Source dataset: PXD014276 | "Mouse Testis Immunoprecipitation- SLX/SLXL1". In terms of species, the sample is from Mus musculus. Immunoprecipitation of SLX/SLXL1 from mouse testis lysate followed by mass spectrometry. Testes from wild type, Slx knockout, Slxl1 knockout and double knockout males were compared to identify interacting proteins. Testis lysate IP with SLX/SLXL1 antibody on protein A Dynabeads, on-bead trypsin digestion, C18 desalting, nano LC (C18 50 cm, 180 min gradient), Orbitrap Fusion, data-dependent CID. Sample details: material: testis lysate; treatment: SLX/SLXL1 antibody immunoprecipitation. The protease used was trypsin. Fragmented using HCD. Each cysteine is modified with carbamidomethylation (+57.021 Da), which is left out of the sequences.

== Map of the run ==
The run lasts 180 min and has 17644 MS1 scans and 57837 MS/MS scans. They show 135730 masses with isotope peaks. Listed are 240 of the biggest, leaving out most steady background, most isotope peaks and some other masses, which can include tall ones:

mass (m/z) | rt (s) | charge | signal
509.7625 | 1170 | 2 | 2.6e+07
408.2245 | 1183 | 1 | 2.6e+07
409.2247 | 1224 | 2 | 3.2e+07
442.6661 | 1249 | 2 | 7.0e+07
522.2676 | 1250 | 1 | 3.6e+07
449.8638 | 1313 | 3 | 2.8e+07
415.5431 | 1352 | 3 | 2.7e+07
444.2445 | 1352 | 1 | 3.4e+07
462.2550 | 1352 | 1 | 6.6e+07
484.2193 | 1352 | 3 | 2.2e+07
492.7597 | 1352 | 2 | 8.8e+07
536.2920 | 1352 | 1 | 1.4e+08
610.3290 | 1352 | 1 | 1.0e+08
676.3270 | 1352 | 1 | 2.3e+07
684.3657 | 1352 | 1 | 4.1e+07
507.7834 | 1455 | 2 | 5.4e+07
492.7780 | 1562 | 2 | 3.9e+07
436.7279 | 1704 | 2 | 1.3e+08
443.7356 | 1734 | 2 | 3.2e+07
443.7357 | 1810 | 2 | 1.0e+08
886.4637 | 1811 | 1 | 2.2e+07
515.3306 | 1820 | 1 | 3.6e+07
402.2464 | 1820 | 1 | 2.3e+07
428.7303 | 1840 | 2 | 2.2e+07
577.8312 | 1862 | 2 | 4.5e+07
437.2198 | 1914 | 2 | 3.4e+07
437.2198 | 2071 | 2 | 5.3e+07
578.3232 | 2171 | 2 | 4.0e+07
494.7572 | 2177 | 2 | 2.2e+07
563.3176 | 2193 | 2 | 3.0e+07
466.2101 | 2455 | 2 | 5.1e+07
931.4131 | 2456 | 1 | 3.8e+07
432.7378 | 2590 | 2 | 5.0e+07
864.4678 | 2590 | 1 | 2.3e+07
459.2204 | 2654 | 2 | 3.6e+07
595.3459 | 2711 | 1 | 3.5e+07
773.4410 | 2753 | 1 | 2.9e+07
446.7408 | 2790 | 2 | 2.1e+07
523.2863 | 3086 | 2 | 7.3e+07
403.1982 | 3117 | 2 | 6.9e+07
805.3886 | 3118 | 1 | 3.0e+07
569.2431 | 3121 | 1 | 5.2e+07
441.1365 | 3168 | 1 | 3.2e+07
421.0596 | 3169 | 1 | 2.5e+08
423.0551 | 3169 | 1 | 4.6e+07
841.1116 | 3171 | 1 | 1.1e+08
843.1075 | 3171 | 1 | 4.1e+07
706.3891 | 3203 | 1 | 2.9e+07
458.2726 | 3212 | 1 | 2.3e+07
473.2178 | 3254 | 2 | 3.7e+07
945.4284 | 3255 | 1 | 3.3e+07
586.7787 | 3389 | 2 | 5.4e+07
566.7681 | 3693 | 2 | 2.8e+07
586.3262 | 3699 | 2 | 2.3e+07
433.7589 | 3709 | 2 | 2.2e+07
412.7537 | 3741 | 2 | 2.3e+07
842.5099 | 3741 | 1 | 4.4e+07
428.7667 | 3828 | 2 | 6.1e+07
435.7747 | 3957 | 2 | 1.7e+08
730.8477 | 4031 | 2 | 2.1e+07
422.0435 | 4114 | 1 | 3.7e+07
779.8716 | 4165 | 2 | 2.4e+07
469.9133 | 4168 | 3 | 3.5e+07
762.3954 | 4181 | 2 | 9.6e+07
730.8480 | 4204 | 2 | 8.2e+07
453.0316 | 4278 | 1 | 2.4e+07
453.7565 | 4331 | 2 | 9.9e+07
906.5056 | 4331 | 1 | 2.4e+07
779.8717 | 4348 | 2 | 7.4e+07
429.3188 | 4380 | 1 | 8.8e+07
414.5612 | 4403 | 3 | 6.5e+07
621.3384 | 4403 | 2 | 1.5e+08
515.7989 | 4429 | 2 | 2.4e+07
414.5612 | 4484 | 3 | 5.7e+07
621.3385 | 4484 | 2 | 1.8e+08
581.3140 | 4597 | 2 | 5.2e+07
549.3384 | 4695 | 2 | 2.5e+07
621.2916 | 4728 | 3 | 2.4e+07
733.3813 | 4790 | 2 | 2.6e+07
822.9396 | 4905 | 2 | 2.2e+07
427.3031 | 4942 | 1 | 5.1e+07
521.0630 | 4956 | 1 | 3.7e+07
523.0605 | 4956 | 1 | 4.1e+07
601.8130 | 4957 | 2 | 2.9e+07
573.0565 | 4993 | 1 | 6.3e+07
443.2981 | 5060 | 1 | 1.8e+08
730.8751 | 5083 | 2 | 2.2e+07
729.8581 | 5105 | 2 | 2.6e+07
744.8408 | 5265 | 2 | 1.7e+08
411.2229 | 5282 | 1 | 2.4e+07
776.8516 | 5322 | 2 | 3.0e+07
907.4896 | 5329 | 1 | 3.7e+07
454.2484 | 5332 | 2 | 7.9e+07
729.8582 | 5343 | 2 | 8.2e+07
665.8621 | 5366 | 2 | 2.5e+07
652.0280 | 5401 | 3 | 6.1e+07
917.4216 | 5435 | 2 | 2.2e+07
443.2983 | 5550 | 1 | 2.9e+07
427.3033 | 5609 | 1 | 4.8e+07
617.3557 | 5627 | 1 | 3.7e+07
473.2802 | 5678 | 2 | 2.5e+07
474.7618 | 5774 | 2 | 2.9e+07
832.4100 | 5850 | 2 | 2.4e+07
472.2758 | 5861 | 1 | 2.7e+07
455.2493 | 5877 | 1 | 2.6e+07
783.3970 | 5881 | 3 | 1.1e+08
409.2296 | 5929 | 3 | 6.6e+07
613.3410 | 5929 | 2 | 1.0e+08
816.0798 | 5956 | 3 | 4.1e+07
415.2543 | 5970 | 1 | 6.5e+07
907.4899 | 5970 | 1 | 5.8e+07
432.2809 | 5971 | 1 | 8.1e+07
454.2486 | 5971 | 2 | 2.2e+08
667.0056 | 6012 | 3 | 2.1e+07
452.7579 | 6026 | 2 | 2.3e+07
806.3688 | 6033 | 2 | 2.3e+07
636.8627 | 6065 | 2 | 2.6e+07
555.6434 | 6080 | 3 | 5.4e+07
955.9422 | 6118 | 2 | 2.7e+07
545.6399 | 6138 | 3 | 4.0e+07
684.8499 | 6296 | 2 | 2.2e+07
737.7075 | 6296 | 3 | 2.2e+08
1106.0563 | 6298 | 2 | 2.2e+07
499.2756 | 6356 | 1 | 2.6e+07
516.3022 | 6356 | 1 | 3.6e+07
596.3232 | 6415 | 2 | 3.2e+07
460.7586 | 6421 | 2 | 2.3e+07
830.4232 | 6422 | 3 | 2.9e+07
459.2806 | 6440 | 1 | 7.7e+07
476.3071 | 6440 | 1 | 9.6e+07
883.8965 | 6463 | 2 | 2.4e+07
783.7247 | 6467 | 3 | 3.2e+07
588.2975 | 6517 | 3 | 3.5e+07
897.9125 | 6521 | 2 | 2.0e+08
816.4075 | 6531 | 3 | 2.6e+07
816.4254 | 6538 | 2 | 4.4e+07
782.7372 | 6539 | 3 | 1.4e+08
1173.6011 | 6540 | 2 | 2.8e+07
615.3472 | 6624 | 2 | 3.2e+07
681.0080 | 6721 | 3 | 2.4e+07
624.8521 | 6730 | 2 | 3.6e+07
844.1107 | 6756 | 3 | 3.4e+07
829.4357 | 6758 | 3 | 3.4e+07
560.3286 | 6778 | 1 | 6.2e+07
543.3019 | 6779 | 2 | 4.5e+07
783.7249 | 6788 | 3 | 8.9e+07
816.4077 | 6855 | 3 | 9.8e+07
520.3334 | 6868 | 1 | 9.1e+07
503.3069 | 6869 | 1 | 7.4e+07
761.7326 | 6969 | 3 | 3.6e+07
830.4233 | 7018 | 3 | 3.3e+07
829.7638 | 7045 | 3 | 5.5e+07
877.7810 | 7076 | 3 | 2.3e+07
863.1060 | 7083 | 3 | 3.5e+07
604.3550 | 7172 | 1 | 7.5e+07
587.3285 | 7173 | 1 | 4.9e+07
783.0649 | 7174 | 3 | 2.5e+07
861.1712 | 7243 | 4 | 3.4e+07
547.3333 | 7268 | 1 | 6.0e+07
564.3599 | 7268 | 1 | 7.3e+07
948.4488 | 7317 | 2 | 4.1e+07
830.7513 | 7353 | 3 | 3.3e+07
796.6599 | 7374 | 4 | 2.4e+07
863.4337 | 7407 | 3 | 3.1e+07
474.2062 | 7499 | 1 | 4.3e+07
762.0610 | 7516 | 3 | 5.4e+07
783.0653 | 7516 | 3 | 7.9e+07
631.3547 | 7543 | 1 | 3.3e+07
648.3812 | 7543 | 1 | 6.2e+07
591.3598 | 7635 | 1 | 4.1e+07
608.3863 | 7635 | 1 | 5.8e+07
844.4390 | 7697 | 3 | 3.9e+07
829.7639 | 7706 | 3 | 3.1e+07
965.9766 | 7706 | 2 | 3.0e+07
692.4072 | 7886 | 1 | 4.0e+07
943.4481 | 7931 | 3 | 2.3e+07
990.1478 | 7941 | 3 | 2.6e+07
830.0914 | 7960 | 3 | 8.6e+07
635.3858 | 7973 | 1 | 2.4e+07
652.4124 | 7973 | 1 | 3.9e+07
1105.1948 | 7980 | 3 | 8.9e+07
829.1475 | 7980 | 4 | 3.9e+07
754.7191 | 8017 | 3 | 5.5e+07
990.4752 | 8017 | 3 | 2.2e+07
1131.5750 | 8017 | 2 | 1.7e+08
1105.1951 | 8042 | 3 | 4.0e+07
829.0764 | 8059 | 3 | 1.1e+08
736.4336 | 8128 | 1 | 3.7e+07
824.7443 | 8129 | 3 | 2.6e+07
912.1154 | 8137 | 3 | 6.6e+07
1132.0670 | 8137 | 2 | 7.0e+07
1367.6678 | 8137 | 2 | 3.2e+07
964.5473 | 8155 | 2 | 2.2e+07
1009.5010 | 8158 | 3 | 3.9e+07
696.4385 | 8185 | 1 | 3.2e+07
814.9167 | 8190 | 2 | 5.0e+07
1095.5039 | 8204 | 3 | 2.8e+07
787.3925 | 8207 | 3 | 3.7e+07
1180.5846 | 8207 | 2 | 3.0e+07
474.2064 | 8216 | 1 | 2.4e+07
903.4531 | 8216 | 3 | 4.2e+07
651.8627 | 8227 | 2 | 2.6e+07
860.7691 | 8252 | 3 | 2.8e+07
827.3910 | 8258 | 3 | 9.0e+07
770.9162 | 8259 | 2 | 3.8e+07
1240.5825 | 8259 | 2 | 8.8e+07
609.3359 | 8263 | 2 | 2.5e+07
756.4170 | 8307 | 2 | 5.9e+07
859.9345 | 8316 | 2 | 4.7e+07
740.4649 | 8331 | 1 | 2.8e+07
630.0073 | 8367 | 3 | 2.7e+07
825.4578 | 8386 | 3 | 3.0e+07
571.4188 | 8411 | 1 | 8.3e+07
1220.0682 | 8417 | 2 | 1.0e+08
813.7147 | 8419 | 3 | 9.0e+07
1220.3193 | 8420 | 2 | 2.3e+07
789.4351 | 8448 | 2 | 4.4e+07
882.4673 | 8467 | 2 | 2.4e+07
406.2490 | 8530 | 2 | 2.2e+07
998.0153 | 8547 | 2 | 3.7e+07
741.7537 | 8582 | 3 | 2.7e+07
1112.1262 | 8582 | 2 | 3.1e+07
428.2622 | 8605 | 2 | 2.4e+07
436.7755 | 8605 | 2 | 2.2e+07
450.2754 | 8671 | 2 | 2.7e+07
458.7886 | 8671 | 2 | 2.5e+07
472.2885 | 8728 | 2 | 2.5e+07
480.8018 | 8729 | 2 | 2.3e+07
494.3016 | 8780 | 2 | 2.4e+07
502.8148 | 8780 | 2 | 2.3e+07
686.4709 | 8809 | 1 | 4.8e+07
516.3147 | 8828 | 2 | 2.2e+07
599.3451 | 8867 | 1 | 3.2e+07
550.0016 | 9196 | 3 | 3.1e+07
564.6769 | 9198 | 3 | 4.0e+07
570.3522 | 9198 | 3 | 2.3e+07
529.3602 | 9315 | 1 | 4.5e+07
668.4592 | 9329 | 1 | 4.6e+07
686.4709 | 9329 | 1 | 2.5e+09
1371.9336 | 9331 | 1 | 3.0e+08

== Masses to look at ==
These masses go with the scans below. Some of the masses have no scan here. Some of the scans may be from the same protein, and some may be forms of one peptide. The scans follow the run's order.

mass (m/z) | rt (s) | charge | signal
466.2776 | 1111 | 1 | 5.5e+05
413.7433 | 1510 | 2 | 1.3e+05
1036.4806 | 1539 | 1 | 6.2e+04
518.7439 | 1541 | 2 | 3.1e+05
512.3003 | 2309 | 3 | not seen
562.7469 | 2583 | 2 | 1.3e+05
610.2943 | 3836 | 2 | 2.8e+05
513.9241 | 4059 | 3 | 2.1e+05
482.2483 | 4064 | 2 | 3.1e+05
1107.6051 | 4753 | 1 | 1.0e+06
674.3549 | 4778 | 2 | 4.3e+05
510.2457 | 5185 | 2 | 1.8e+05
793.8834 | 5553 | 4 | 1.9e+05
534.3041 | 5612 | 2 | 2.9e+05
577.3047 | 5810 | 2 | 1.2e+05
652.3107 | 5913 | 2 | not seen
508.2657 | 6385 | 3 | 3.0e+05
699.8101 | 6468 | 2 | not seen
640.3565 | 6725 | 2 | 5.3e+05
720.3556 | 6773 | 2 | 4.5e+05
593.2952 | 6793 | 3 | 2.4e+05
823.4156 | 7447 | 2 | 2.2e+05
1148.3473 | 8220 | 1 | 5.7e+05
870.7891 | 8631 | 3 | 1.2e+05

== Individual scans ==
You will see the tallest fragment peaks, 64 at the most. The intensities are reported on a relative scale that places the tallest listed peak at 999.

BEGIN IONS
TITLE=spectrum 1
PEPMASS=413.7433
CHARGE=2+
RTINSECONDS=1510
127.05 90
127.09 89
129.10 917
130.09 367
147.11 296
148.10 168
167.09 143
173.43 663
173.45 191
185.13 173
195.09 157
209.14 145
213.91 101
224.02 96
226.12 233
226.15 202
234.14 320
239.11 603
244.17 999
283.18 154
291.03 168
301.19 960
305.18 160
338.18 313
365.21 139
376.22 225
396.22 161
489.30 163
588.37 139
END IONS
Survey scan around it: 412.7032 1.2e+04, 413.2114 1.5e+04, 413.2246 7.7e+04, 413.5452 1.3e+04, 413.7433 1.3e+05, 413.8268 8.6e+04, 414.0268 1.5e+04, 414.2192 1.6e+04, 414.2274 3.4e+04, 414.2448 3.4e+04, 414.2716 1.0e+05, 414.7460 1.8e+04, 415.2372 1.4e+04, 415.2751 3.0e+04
Suggested sequence: THVIAASK (confidence 0.99)
From: WD repeat-containing protein 35 (Wdr35, Q8BND3)
Peak identities: 129.10 = y1-H2O, 130.09 = y1-NH3, 147.11 = y1, 234.14 = y2, 239.11 = b2, 305.18 = y3, 338.18 = b3, 376.22 = y4, 489.30 = y5, 588.37 = y6

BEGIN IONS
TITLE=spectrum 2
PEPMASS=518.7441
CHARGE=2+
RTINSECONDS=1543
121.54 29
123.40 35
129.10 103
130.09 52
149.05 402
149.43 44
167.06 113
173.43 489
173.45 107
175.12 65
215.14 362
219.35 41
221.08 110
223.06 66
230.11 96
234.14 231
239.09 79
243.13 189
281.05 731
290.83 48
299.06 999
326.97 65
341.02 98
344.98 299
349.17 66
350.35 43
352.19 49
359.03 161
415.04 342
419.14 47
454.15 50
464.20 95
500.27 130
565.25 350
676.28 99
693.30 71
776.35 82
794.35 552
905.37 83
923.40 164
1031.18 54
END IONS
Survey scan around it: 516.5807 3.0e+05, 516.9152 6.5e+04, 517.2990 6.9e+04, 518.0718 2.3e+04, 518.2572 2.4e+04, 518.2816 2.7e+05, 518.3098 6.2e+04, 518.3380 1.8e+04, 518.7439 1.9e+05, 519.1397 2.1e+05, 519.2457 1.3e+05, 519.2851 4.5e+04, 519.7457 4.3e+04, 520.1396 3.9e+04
Suggested sequence: LETQTDDSK (confidence 0.99)
From: WD repeat-containing protein 35 (Wdr35, Q8BND3)
Peak identities: 129.10 = y1-H2O, 130.09 = y1-NH3, 215.14 = a2, 234.14 = y2, 243.13 = b2, 349.17 = y3, 419.14 = int. TDDS, 464.20 = y4, 565.25 = y5, 676.28 = y6-NH3, 693.30 = y6, 776.35 = y7-H2O, 794.35 = y7, 905.37 = y8-H2O, 923.40 = y8

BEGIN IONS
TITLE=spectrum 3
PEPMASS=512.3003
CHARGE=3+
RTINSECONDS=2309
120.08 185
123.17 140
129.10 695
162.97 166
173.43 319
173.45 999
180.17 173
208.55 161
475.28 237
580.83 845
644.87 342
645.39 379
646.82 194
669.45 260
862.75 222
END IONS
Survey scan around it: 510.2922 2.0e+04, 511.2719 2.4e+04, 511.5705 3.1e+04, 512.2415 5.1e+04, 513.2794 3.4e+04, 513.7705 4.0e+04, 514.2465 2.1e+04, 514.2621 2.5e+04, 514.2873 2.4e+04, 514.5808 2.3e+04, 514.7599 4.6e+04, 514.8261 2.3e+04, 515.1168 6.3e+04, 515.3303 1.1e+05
Suggested sequence: VFKPEQHGVRPIK (confidence 0.90)
From: Cytoplasmic dynein 2 intermediate chain 1 (Dync2i1, Q8C761)
Peak identities: 120.08 = Imm-F, 129.10 = y1-H2O, 580.83 = y10²⁺, 644.87 = y11²⁺, 669.45 = y6

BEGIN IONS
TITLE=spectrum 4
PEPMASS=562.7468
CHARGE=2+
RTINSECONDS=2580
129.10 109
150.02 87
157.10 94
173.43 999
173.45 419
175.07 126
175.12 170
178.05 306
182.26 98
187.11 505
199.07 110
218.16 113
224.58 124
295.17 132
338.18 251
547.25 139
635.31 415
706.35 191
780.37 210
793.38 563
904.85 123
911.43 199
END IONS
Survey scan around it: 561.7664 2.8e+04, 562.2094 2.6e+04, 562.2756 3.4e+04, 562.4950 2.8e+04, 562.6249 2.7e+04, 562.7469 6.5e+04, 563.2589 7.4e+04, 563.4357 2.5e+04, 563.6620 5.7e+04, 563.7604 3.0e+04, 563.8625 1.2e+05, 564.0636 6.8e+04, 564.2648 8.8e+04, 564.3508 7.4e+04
Suggested sequence: DSESAAPEYR (confidence 0.99)
From: Cytoplasmic dynein 2 intermediate chain 1 (Dync2i1, Q8C761)
Peak identities: 175.07 = a2, 175.12 = y1, 338.18 = y2, 547.25 = y4-NH3, 635.31 = y5, 706.35 = y6, 793.38 = y7

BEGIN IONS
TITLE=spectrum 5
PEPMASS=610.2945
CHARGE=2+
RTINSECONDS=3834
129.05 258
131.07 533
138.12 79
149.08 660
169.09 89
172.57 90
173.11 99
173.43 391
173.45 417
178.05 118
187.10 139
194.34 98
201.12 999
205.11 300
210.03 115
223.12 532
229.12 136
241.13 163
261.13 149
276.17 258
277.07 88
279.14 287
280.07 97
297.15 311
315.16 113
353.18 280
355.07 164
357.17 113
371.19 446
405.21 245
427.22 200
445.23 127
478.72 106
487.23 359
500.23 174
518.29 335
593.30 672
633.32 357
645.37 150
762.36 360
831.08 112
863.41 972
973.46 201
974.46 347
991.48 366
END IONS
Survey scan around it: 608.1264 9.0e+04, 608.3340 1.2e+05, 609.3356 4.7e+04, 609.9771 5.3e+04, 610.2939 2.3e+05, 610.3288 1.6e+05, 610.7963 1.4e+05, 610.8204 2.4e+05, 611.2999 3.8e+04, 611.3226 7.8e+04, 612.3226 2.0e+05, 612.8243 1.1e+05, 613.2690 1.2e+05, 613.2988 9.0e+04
Suggested sequence: DIQTEDIETR (confidence 0.99)
From: Cytoplasmic dynein 2 intermediate chain 1 (Dync2i1, Q8C761)
Peak identities: 201.12 = a2, 229.12 = b2, 276.17 = y2, 357.17 = b3, 405.21 = y3, 487.23 = y8-H2O²⁺, 518.29 = y4, 633.32 = y5, 762.36 = y6, 863.41 = y7, 973.46 = y8-H2O, 974.46 = y8-NH3, 991.48 = y8

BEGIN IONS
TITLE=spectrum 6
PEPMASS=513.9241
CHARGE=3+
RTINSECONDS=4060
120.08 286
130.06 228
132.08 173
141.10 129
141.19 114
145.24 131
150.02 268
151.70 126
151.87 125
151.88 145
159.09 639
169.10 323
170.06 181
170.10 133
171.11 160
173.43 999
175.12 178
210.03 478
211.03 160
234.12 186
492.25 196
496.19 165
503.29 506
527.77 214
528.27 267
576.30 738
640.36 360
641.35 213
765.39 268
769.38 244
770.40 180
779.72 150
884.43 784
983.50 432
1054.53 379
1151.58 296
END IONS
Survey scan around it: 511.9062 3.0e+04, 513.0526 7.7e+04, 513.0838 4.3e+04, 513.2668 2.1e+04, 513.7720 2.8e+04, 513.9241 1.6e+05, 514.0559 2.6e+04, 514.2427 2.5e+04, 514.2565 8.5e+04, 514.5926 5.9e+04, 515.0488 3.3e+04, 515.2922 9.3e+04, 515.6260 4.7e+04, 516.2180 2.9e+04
Suggested sequence: WTTPAVDEHSQLR (confidence 0.99)
From: Cytoplasmic dynein 2 intermediate chain 1 (Dync2i1, Q8C761)
Peak identities: 141.10 = int. PA-CO, 159.09 = Imm-W, 169.10 = int. PA, 171.11 = int. AV, 175.12 = y1, 492.25 = y8²⁺, 503.29 = y4, 527.77 = y9²⁺, 528.27 = y9²⁺ 13C, 576.30 = y10²⁺, 640.36 = y5, 884.43 = y7, 983.50 = y8, 1054.53 = y9, 1151.58 = y10

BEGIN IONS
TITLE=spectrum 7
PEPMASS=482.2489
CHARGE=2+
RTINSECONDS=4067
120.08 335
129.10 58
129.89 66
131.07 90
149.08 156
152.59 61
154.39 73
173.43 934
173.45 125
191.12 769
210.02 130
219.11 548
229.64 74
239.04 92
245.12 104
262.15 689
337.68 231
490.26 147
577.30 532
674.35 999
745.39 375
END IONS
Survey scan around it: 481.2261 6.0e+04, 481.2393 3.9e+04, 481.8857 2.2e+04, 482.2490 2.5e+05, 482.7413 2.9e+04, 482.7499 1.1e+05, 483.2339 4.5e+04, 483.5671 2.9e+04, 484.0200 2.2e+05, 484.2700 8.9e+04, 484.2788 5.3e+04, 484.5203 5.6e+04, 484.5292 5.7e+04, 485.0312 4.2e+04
Suggested sequence: AFAPSLDSR (confidence 0.99)
From: Cytoplasmic dynein 2 intermediate chain 1 (Dync2i1, Q8C761)
Peak identities: 120.08 = Imm-F, 191.12 = a2, 219.11 = b2, 245.12 = y2-NH3, 262.15 = y2, 337.68 = y6²⁺, 490.26 = y4, 577.30 = y5, 674.35 = y6, 745.39 = y7

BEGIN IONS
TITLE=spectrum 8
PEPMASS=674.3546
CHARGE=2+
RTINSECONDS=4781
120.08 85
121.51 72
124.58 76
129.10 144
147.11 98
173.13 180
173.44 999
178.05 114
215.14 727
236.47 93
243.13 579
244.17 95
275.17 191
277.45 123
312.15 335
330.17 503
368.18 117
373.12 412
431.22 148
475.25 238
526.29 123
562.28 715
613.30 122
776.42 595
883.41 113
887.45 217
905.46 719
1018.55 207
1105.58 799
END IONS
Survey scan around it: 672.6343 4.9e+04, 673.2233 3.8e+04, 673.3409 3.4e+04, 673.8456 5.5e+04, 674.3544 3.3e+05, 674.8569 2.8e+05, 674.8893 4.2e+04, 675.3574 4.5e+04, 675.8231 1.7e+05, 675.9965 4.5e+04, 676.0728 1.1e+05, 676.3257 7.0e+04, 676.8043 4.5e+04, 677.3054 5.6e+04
Suggested sequence: LESLETLSAEQK (confidence 0.99)
From: WD repeat-containing protein 35 (Wdr35, Q8BND3)
Peak identities: 129.10 = y1-H2O, 147.11 = y1, 215.14 = a2, 243.13 = b2, 275.17 = y2, 312.15 = b3-H2O, 330.17 = b3, 431.22 = int. SLET, 475.25 = y4, 562.28 = y5, 776.42 = y7, 887.45 = y8-H2O, 905.46 = y8, 1018.55 = y9, 1105.58 = y10

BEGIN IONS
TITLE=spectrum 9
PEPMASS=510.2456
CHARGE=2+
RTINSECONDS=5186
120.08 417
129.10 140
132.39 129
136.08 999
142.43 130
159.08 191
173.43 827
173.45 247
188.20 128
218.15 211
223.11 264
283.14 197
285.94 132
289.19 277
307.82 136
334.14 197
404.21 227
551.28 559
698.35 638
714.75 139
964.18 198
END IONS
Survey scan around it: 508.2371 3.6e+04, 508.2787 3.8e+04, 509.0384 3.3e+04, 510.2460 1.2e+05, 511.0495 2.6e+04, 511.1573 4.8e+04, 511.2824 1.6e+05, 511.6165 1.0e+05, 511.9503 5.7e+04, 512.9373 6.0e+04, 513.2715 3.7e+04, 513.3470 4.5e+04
Suggested sequence: ASYFFDAAK (confidence 0.99)
From: WD repeat-containing protein 35 (Wdr35, Q8BND3)
Peak identities: 120.08 = Imm-F, 129.10 = y1-H2O, 136.08 = Imm-Y, 159.08 = b2, 218.15 = y2, 289.19 = y3, 334.14 = int. FDA, 404.21 = y4, 551.28 = y5, 698.35 = y6

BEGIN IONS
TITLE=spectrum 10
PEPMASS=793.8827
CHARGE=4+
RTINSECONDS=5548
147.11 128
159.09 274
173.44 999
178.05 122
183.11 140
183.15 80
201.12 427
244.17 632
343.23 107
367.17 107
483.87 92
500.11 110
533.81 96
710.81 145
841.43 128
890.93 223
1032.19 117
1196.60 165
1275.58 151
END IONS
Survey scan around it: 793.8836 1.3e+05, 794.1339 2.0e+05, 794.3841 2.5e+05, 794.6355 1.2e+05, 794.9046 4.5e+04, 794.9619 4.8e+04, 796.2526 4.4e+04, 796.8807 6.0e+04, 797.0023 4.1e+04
Suggested sequence: EVWTQHPGEGTAVSGGSEEKDFSDVTVVPK (confidence 0.60)
From: Cytoplasmic dynein 2 intermediate chain 1 (Dync2i1, Q8C761), if the peptide is right
Peak identities: 147.11 = y1, 159.09 = Imm-W, 201.12 = a2, 244.17 = y2, 343.23 = y3, 367.17 = int. TQH, 890.93 = y17²⁺, 1196.60 = y24²⁺, 1275.58 = b12-H2O

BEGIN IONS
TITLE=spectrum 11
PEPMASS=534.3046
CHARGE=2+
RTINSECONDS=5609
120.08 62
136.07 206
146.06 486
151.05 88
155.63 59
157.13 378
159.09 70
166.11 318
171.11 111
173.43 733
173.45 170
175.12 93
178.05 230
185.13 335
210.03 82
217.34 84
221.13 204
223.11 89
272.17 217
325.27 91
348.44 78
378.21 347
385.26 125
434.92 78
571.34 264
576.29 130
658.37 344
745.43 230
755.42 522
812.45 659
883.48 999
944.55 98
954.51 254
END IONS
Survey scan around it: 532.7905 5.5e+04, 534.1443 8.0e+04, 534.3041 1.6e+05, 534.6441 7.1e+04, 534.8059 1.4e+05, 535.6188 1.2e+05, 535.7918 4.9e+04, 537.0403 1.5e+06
Suggested sequence: LAAGPSWIPR (confidence 0.99)
From: Cytoplasmic dynein 2 intermediate chain 1 (Dync2i1, Q8C761)
Peak identities: 157.13 = a2, 159.09 = Imm-W, 175.12 = y1, 185.13 = b2, 272.17 = y2, 378.21 = y6²⁺, 385.26 = y3, 571.34 = y4, 658.37 = y5, 755.42 = y6, 812.45 = y7, 883.48 = y8, 954.51 = y9

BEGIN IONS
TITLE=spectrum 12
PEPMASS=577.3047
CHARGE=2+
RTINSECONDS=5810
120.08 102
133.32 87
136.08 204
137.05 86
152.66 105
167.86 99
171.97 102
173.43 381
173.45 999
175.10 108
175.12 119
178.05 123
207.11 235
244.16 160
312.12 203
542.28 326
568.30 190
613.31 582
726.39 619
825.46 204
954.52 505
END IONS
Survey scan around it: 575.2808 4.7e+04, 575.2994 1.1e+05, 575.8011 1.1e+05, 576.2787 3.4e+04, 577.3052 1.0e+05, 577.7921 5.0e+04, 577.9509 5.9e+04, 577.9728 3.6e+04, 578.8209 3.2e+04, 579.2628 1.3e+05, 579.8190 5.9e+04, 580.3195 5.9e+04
Suggested sequence: QAEVIAYFGR (confidence 0.99)
From: WD repeat-containing protein 35 (Wdr35, Q8BND3)
Peak identities: 120.08 = Imm-F, 136.08 = Imm-Y, 175.12 = y1, 312.12 = b3-NH3, 542.28 = y4, 568.30 = p-H2O²⁺, 613.31 = y5, 726.39 = y6, 825.46 = y7, 954.52 = y8

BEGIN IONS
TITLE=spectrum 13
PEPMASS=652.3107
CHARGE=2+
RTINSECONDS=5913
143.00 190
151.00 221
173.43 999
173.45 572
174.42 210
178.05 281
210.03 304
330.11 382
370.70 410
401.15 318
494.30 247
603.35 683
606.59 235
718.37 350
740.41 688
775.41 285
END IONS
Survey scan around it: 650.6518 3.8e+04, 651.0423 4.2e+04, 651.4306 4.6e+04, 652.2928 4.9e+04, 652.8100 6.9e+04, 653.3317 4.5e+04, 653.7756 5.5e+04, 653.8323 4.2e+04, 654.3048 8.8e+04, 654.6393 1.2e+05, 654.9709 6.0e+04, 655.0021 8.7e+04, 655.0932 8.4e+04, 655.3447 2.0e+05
Suggested sequence: (-17.03)-QSMAYHDLLSR (confidence 0.90)
From: Cytoplasmic dynein 2 intermediate chain 1 (Dync2i1, Q8C761)
Peak identities: 330.11 = b3, 370.70 = y6²⁺, 401.15 = b4, 603.35 = y5, 740.41 = y6

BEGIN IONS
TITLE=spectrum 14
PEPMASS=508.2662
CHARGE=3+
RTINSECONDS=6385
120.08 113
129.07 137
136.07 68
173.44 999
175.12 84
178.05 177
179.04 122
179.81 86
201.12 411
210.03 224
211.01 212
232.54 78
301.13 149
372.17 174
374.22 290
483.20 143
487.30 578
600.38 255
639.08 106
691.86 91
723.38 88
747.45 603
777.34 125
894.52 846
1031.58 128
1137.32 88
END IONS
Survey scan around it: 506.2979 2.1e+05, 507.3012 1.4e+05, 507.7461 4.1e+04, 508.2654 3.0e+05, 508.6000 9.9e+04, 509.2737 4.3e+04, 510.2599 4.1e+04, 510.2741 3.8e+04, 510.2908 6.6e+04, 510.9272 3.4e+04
Suggested sequence: GAEAYHFFILAQR (confidence 0.99)
From: WD repeat-containing protein 35 (Wdr35, Q8BND3)
Peak identities: 120.08 = Imm-F, 129.07 = b2, 136.07 = Imm-Y, 175.12 = y1, 301.13 = int. YH, 374.22 = y3, 487.30 = y4, 600.38 = y5, 747.45 = y6, 894.52 = y7, 1031.58 = y8

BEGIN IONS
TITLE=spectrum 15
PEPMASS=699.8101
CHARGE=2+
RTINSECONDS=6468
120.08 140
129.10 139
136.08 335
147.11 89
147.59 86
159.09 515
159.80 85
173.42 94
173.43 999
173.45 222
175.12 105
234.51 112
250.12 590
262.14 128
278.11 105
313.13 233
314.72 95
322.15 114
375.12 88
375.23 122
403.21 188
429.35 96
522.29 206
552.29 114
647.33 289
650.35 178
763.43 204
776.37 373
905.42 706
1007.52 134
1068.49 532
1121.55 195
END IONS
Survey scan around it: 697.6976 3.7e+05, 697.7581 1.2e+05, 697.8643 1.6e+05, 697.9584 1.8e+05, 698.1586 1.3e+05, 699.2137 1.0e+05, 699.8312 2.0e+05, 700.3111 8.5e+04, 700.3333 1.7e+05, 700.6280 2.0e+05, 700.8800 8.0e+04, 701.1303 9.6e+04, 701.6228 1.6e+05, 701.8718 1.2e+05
Suggested sequence: GSWYEEMINNR (confidence 0.99)
From: WD repeat-containing protein 35 (Wdr35, Q8BND3)
Peak identities: 136.08 = Imm-Y, 159.09 = Imm-W, 175.12 = y1, 313.13 = b3-H2O, 403.21 = y3, 647.33 = y5, 776.37 = y6, 905.42 = y7, 1068.49 = y8

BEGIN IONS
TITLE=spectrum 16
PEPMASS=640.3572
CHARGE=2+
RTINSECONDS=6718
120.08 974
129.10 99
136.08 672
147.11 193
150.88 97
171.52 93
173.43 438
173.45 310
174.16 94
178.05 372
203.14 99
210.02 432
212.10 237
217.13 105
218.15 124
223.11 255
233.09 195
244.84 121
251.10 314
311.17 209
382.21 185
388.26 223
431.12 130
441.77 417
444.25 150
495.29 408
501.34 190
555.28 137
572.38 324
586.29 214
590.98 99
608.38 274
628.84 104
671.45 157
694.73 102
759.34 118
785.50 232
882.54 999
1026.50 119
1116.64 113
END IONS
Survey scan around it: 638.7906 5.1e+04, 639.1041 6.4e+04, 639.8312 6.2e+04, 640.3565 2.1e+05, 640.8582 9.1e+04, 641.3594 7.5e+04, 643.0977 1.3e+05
Suggested sequence: YSFPNVALIQK (confidence 0.99)
From: WD repeat-containing protein 35 (Wdr35, Q8BND3)
Peak identities: 120.08 = Imm-F, 129.10 = y1-H2O, 136.08 = Imm-Y, 147.11 = y1, 212.10 = int. PN, 223.11 = a2, 233.09 = b2-H2O, 251.10 = b2, 311.17 = int. PNV, 382.21 = int. PNVA, 388.26 = y3, 441.77 = y8²⁺, 495.29 = int. PNVAL, 501.34 = y4, 572.38 = y5, 608.38 = int. PNVALI, 671.45 = y6, 785.50 = y7, 882.54 = y8, 1116.64 = y10

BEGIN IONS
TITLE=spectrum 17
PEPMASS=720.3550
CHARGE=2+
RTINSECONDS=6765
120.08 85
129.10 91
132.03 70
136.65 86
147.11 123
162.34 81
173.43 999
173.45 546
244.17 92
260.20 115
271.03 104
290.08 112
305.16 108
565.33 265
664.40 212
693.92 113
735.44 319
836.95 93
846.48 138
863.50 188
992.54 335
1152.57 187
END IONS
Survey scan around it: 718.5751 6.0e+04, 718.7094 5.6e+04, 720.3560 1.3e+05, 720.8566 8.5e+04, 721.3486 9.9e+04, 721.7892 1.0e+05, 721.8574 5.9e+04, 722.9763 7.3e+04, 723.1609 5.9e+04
Suggested sequence: VGMCEQAVSAFLK (confidence 0.99)
From: WD repeat-containing protein 35 (Wdr35, Q8BND3)
Peak identities: 120.08 = Imm-F, 129.10 = a2, 147.11 = y1, 260.20 = y2, 290.08 = int. CE, 565.33 = y5, 664.40 = y6, 735.44 = y7, 863.50 = y8, 992.54 = y9, 1152.57 = y10

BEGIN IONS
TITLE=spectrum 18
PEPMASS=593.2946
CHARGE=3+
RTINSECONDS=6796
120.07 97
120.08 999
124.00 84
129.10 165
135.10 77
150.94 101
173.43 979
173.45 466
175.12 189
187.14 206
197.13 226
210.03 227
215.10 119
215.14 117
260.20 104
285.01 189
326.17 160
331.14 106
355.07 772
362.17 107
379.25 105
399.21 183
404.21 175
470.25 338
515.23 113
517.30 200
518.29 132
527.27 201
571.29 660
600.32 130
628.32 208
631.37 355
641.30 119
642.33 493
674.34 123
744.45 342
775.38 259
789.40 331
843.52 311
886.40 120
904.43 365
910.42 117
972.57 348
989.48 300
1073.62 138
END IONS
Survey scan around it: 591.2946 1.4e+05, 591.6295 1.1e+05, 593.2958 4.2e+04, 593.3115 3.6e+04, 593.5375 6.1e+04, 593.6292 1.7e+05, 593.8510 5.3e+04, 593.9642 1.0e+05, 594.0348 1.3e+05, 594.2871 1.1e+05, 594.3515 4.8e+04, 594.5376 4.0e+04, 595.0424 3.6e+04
Suggested sequence: TPVCGIFVDFATASHR (confidence 0.99)
From: Cytoplasmic dynein 2 intermediate chain 1 (Dync2i1, Q8C761)
Peak identities: 120.08 = Imm-F, 175.12 = y1, 362.17 = int. FVD, 399.21 = y3, 470.25 = y4, 515.23 = b5, 571.29 = y5, 600.32 = a6, 628.32 = b6, 642.33 = y6, 674.34 = int. PVCGIF, 775.38 = b7, 789.40 = y7, 904.43 = y8, 989.48 = b9

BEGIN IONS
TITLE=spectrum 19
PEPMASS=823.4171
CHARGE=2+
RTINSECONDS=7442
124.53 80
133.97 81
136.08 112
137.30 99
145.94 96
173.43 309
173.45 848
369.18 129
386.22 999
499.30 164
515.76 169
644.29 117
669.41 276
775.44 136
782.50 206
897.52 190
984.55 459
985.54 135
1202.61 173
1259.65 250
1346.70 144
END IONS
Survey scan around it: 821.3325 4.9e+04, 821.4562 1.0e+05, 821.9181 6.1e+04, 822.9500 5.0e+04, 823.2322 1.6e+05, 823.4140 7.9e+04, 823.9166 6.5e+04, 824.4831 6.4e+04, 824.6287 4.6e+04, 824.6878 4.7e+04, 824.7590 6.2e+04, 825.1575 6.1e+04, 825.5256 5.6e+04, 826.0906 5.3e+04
Suggested sequence: ADISGSMSDLGLIPGGR (confidence 0.99)
From: Cytoplasmic dynein 2 intermediate chain 1 (Dync2i1, Q8C761)
Peak identities: 369.18 = b4-H2O, 386.22 = y4, 499.30 = y5, 669.41 = y7, 782.50 = y8, 897.52 = y9, 984.55 = y10, 1202.61 = y12, 1259.65 = y13, 1346.70 = y14

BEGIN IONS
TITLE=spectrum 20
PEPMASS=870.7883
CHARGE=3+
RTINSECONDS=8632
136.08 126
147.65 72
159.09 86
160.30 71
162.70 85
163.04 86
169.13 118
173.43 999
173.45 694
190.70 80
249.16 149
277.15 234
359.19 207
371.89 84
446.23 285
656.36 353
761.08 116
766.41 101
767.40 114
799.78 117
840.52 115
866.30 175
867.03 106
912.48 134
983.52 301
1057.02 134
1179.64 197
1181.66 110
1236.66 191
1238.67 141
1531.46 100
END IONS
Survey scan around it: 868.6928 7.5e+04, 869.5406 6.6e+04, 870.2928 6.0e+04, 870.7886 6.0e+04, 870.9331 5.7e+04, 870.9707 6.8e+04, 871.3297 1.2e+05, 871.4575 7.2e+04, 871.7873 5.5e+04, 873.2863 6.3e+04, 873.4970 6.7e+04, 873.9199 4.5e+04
Suggested sequence: IYVWDLLENDLGPVAQQPISPDK (confidence 0.90)
From: Cytoplasmic dynein 2 intermediate chain 1 (Dync2i1, Q8C761)
Peak identities: 136.08 = Imm-Y, 159.09 = Imm-W, 249.16 = a2, 277.15 = b2, 359.19 = y3, 446.23 = y4, 656.36 = y6, 766.41 = y7-H2O, 767.40 = y7-NH3, 912.48 = y8, 983.52 = y9, 1179.64 = y11, 1236.66 = y12

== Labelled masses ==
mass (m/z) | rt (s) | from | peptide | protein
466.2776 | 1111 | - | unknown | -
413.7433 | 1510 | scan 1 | THVIAASK | Wdr35
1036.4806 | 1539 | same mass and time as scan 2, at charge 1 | LETQTDDSK | Wdr35
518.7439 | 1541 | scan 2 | LETQTDDSK | Wdr35
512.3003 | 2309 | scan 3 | VFKPEQHGVRPIK | Dync2i1
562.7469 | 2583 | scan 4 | DSESAAPEYR | Dync2i1
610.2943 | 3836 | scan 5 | DIQTEDIETR | Dync2i1
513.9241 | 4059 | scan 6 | WTTPAVDEHSQLR | Dync2i1
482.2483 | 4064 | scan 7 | AFAPSLDSR | Dync2i1
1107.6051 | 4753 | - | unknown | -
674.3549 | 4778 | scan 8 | LESLETLSAEQK | Wdr35
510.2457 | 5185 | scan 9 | ASYFFDAAK | Wdr35
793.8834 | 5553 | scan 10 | EVWTQHPGEGTAVSGGSEEKDFSDVTVVPK (uncertain) | Dync2i1, if the peptide is right
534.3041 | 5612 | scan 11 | LAAGPSWIPR | Dync2i1
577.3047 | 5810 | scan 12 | QAEVIAYFGR | Wdr35
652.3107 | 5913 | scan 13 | (-17.03)-QSMAYHDLLSR | Dync2i1
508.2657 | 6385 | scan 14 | GAEAYHFFILAQR | Wdr35
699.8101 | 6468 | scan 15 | GSWYEEMINNR | Wdr35
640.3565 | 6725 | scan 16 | YSFPNVALIQK | Wdr35
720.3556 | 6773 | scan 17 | VGMCEQAVSAFLK | Wdr35
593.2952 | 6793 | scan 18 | TPVCGIFVDFATASHR | Dync2i1
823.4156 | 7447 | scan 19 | ADISGSMSDLGLIPGGR | Dync2i1
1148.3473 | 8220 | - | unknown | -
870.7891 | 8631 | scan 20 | IYVWDLLENDLGPVAQQPISPDK | Dync2i1

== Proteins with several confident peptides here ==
- Scans 1, 2, 8, 9, 12, 14, 15, 16 and 17: 9 peptides of WD repeat-containing protein 35 (Wdr35, Q8BND3). These scans cover residues 43-51, 103-113, 439-446, 529-539, 744-753, 869-881, 940-948, 1026-1038 and 1091-1102 of its 1181 residues.
- Scans 3, 4, 5, 6, 7, 11, 13, 18, 19 and 20: 10 peptides of Cytoplasmic dynein 2 intermediate chain 1 (Dync2i1, Q8C761). These scans cover residues 43-52, 139-149, 404-419, 486-495, 551-560, 610-618, 762-778, 842-854, 922-944 and 982-994 of its 999 residues. Scan 10 may belong here too.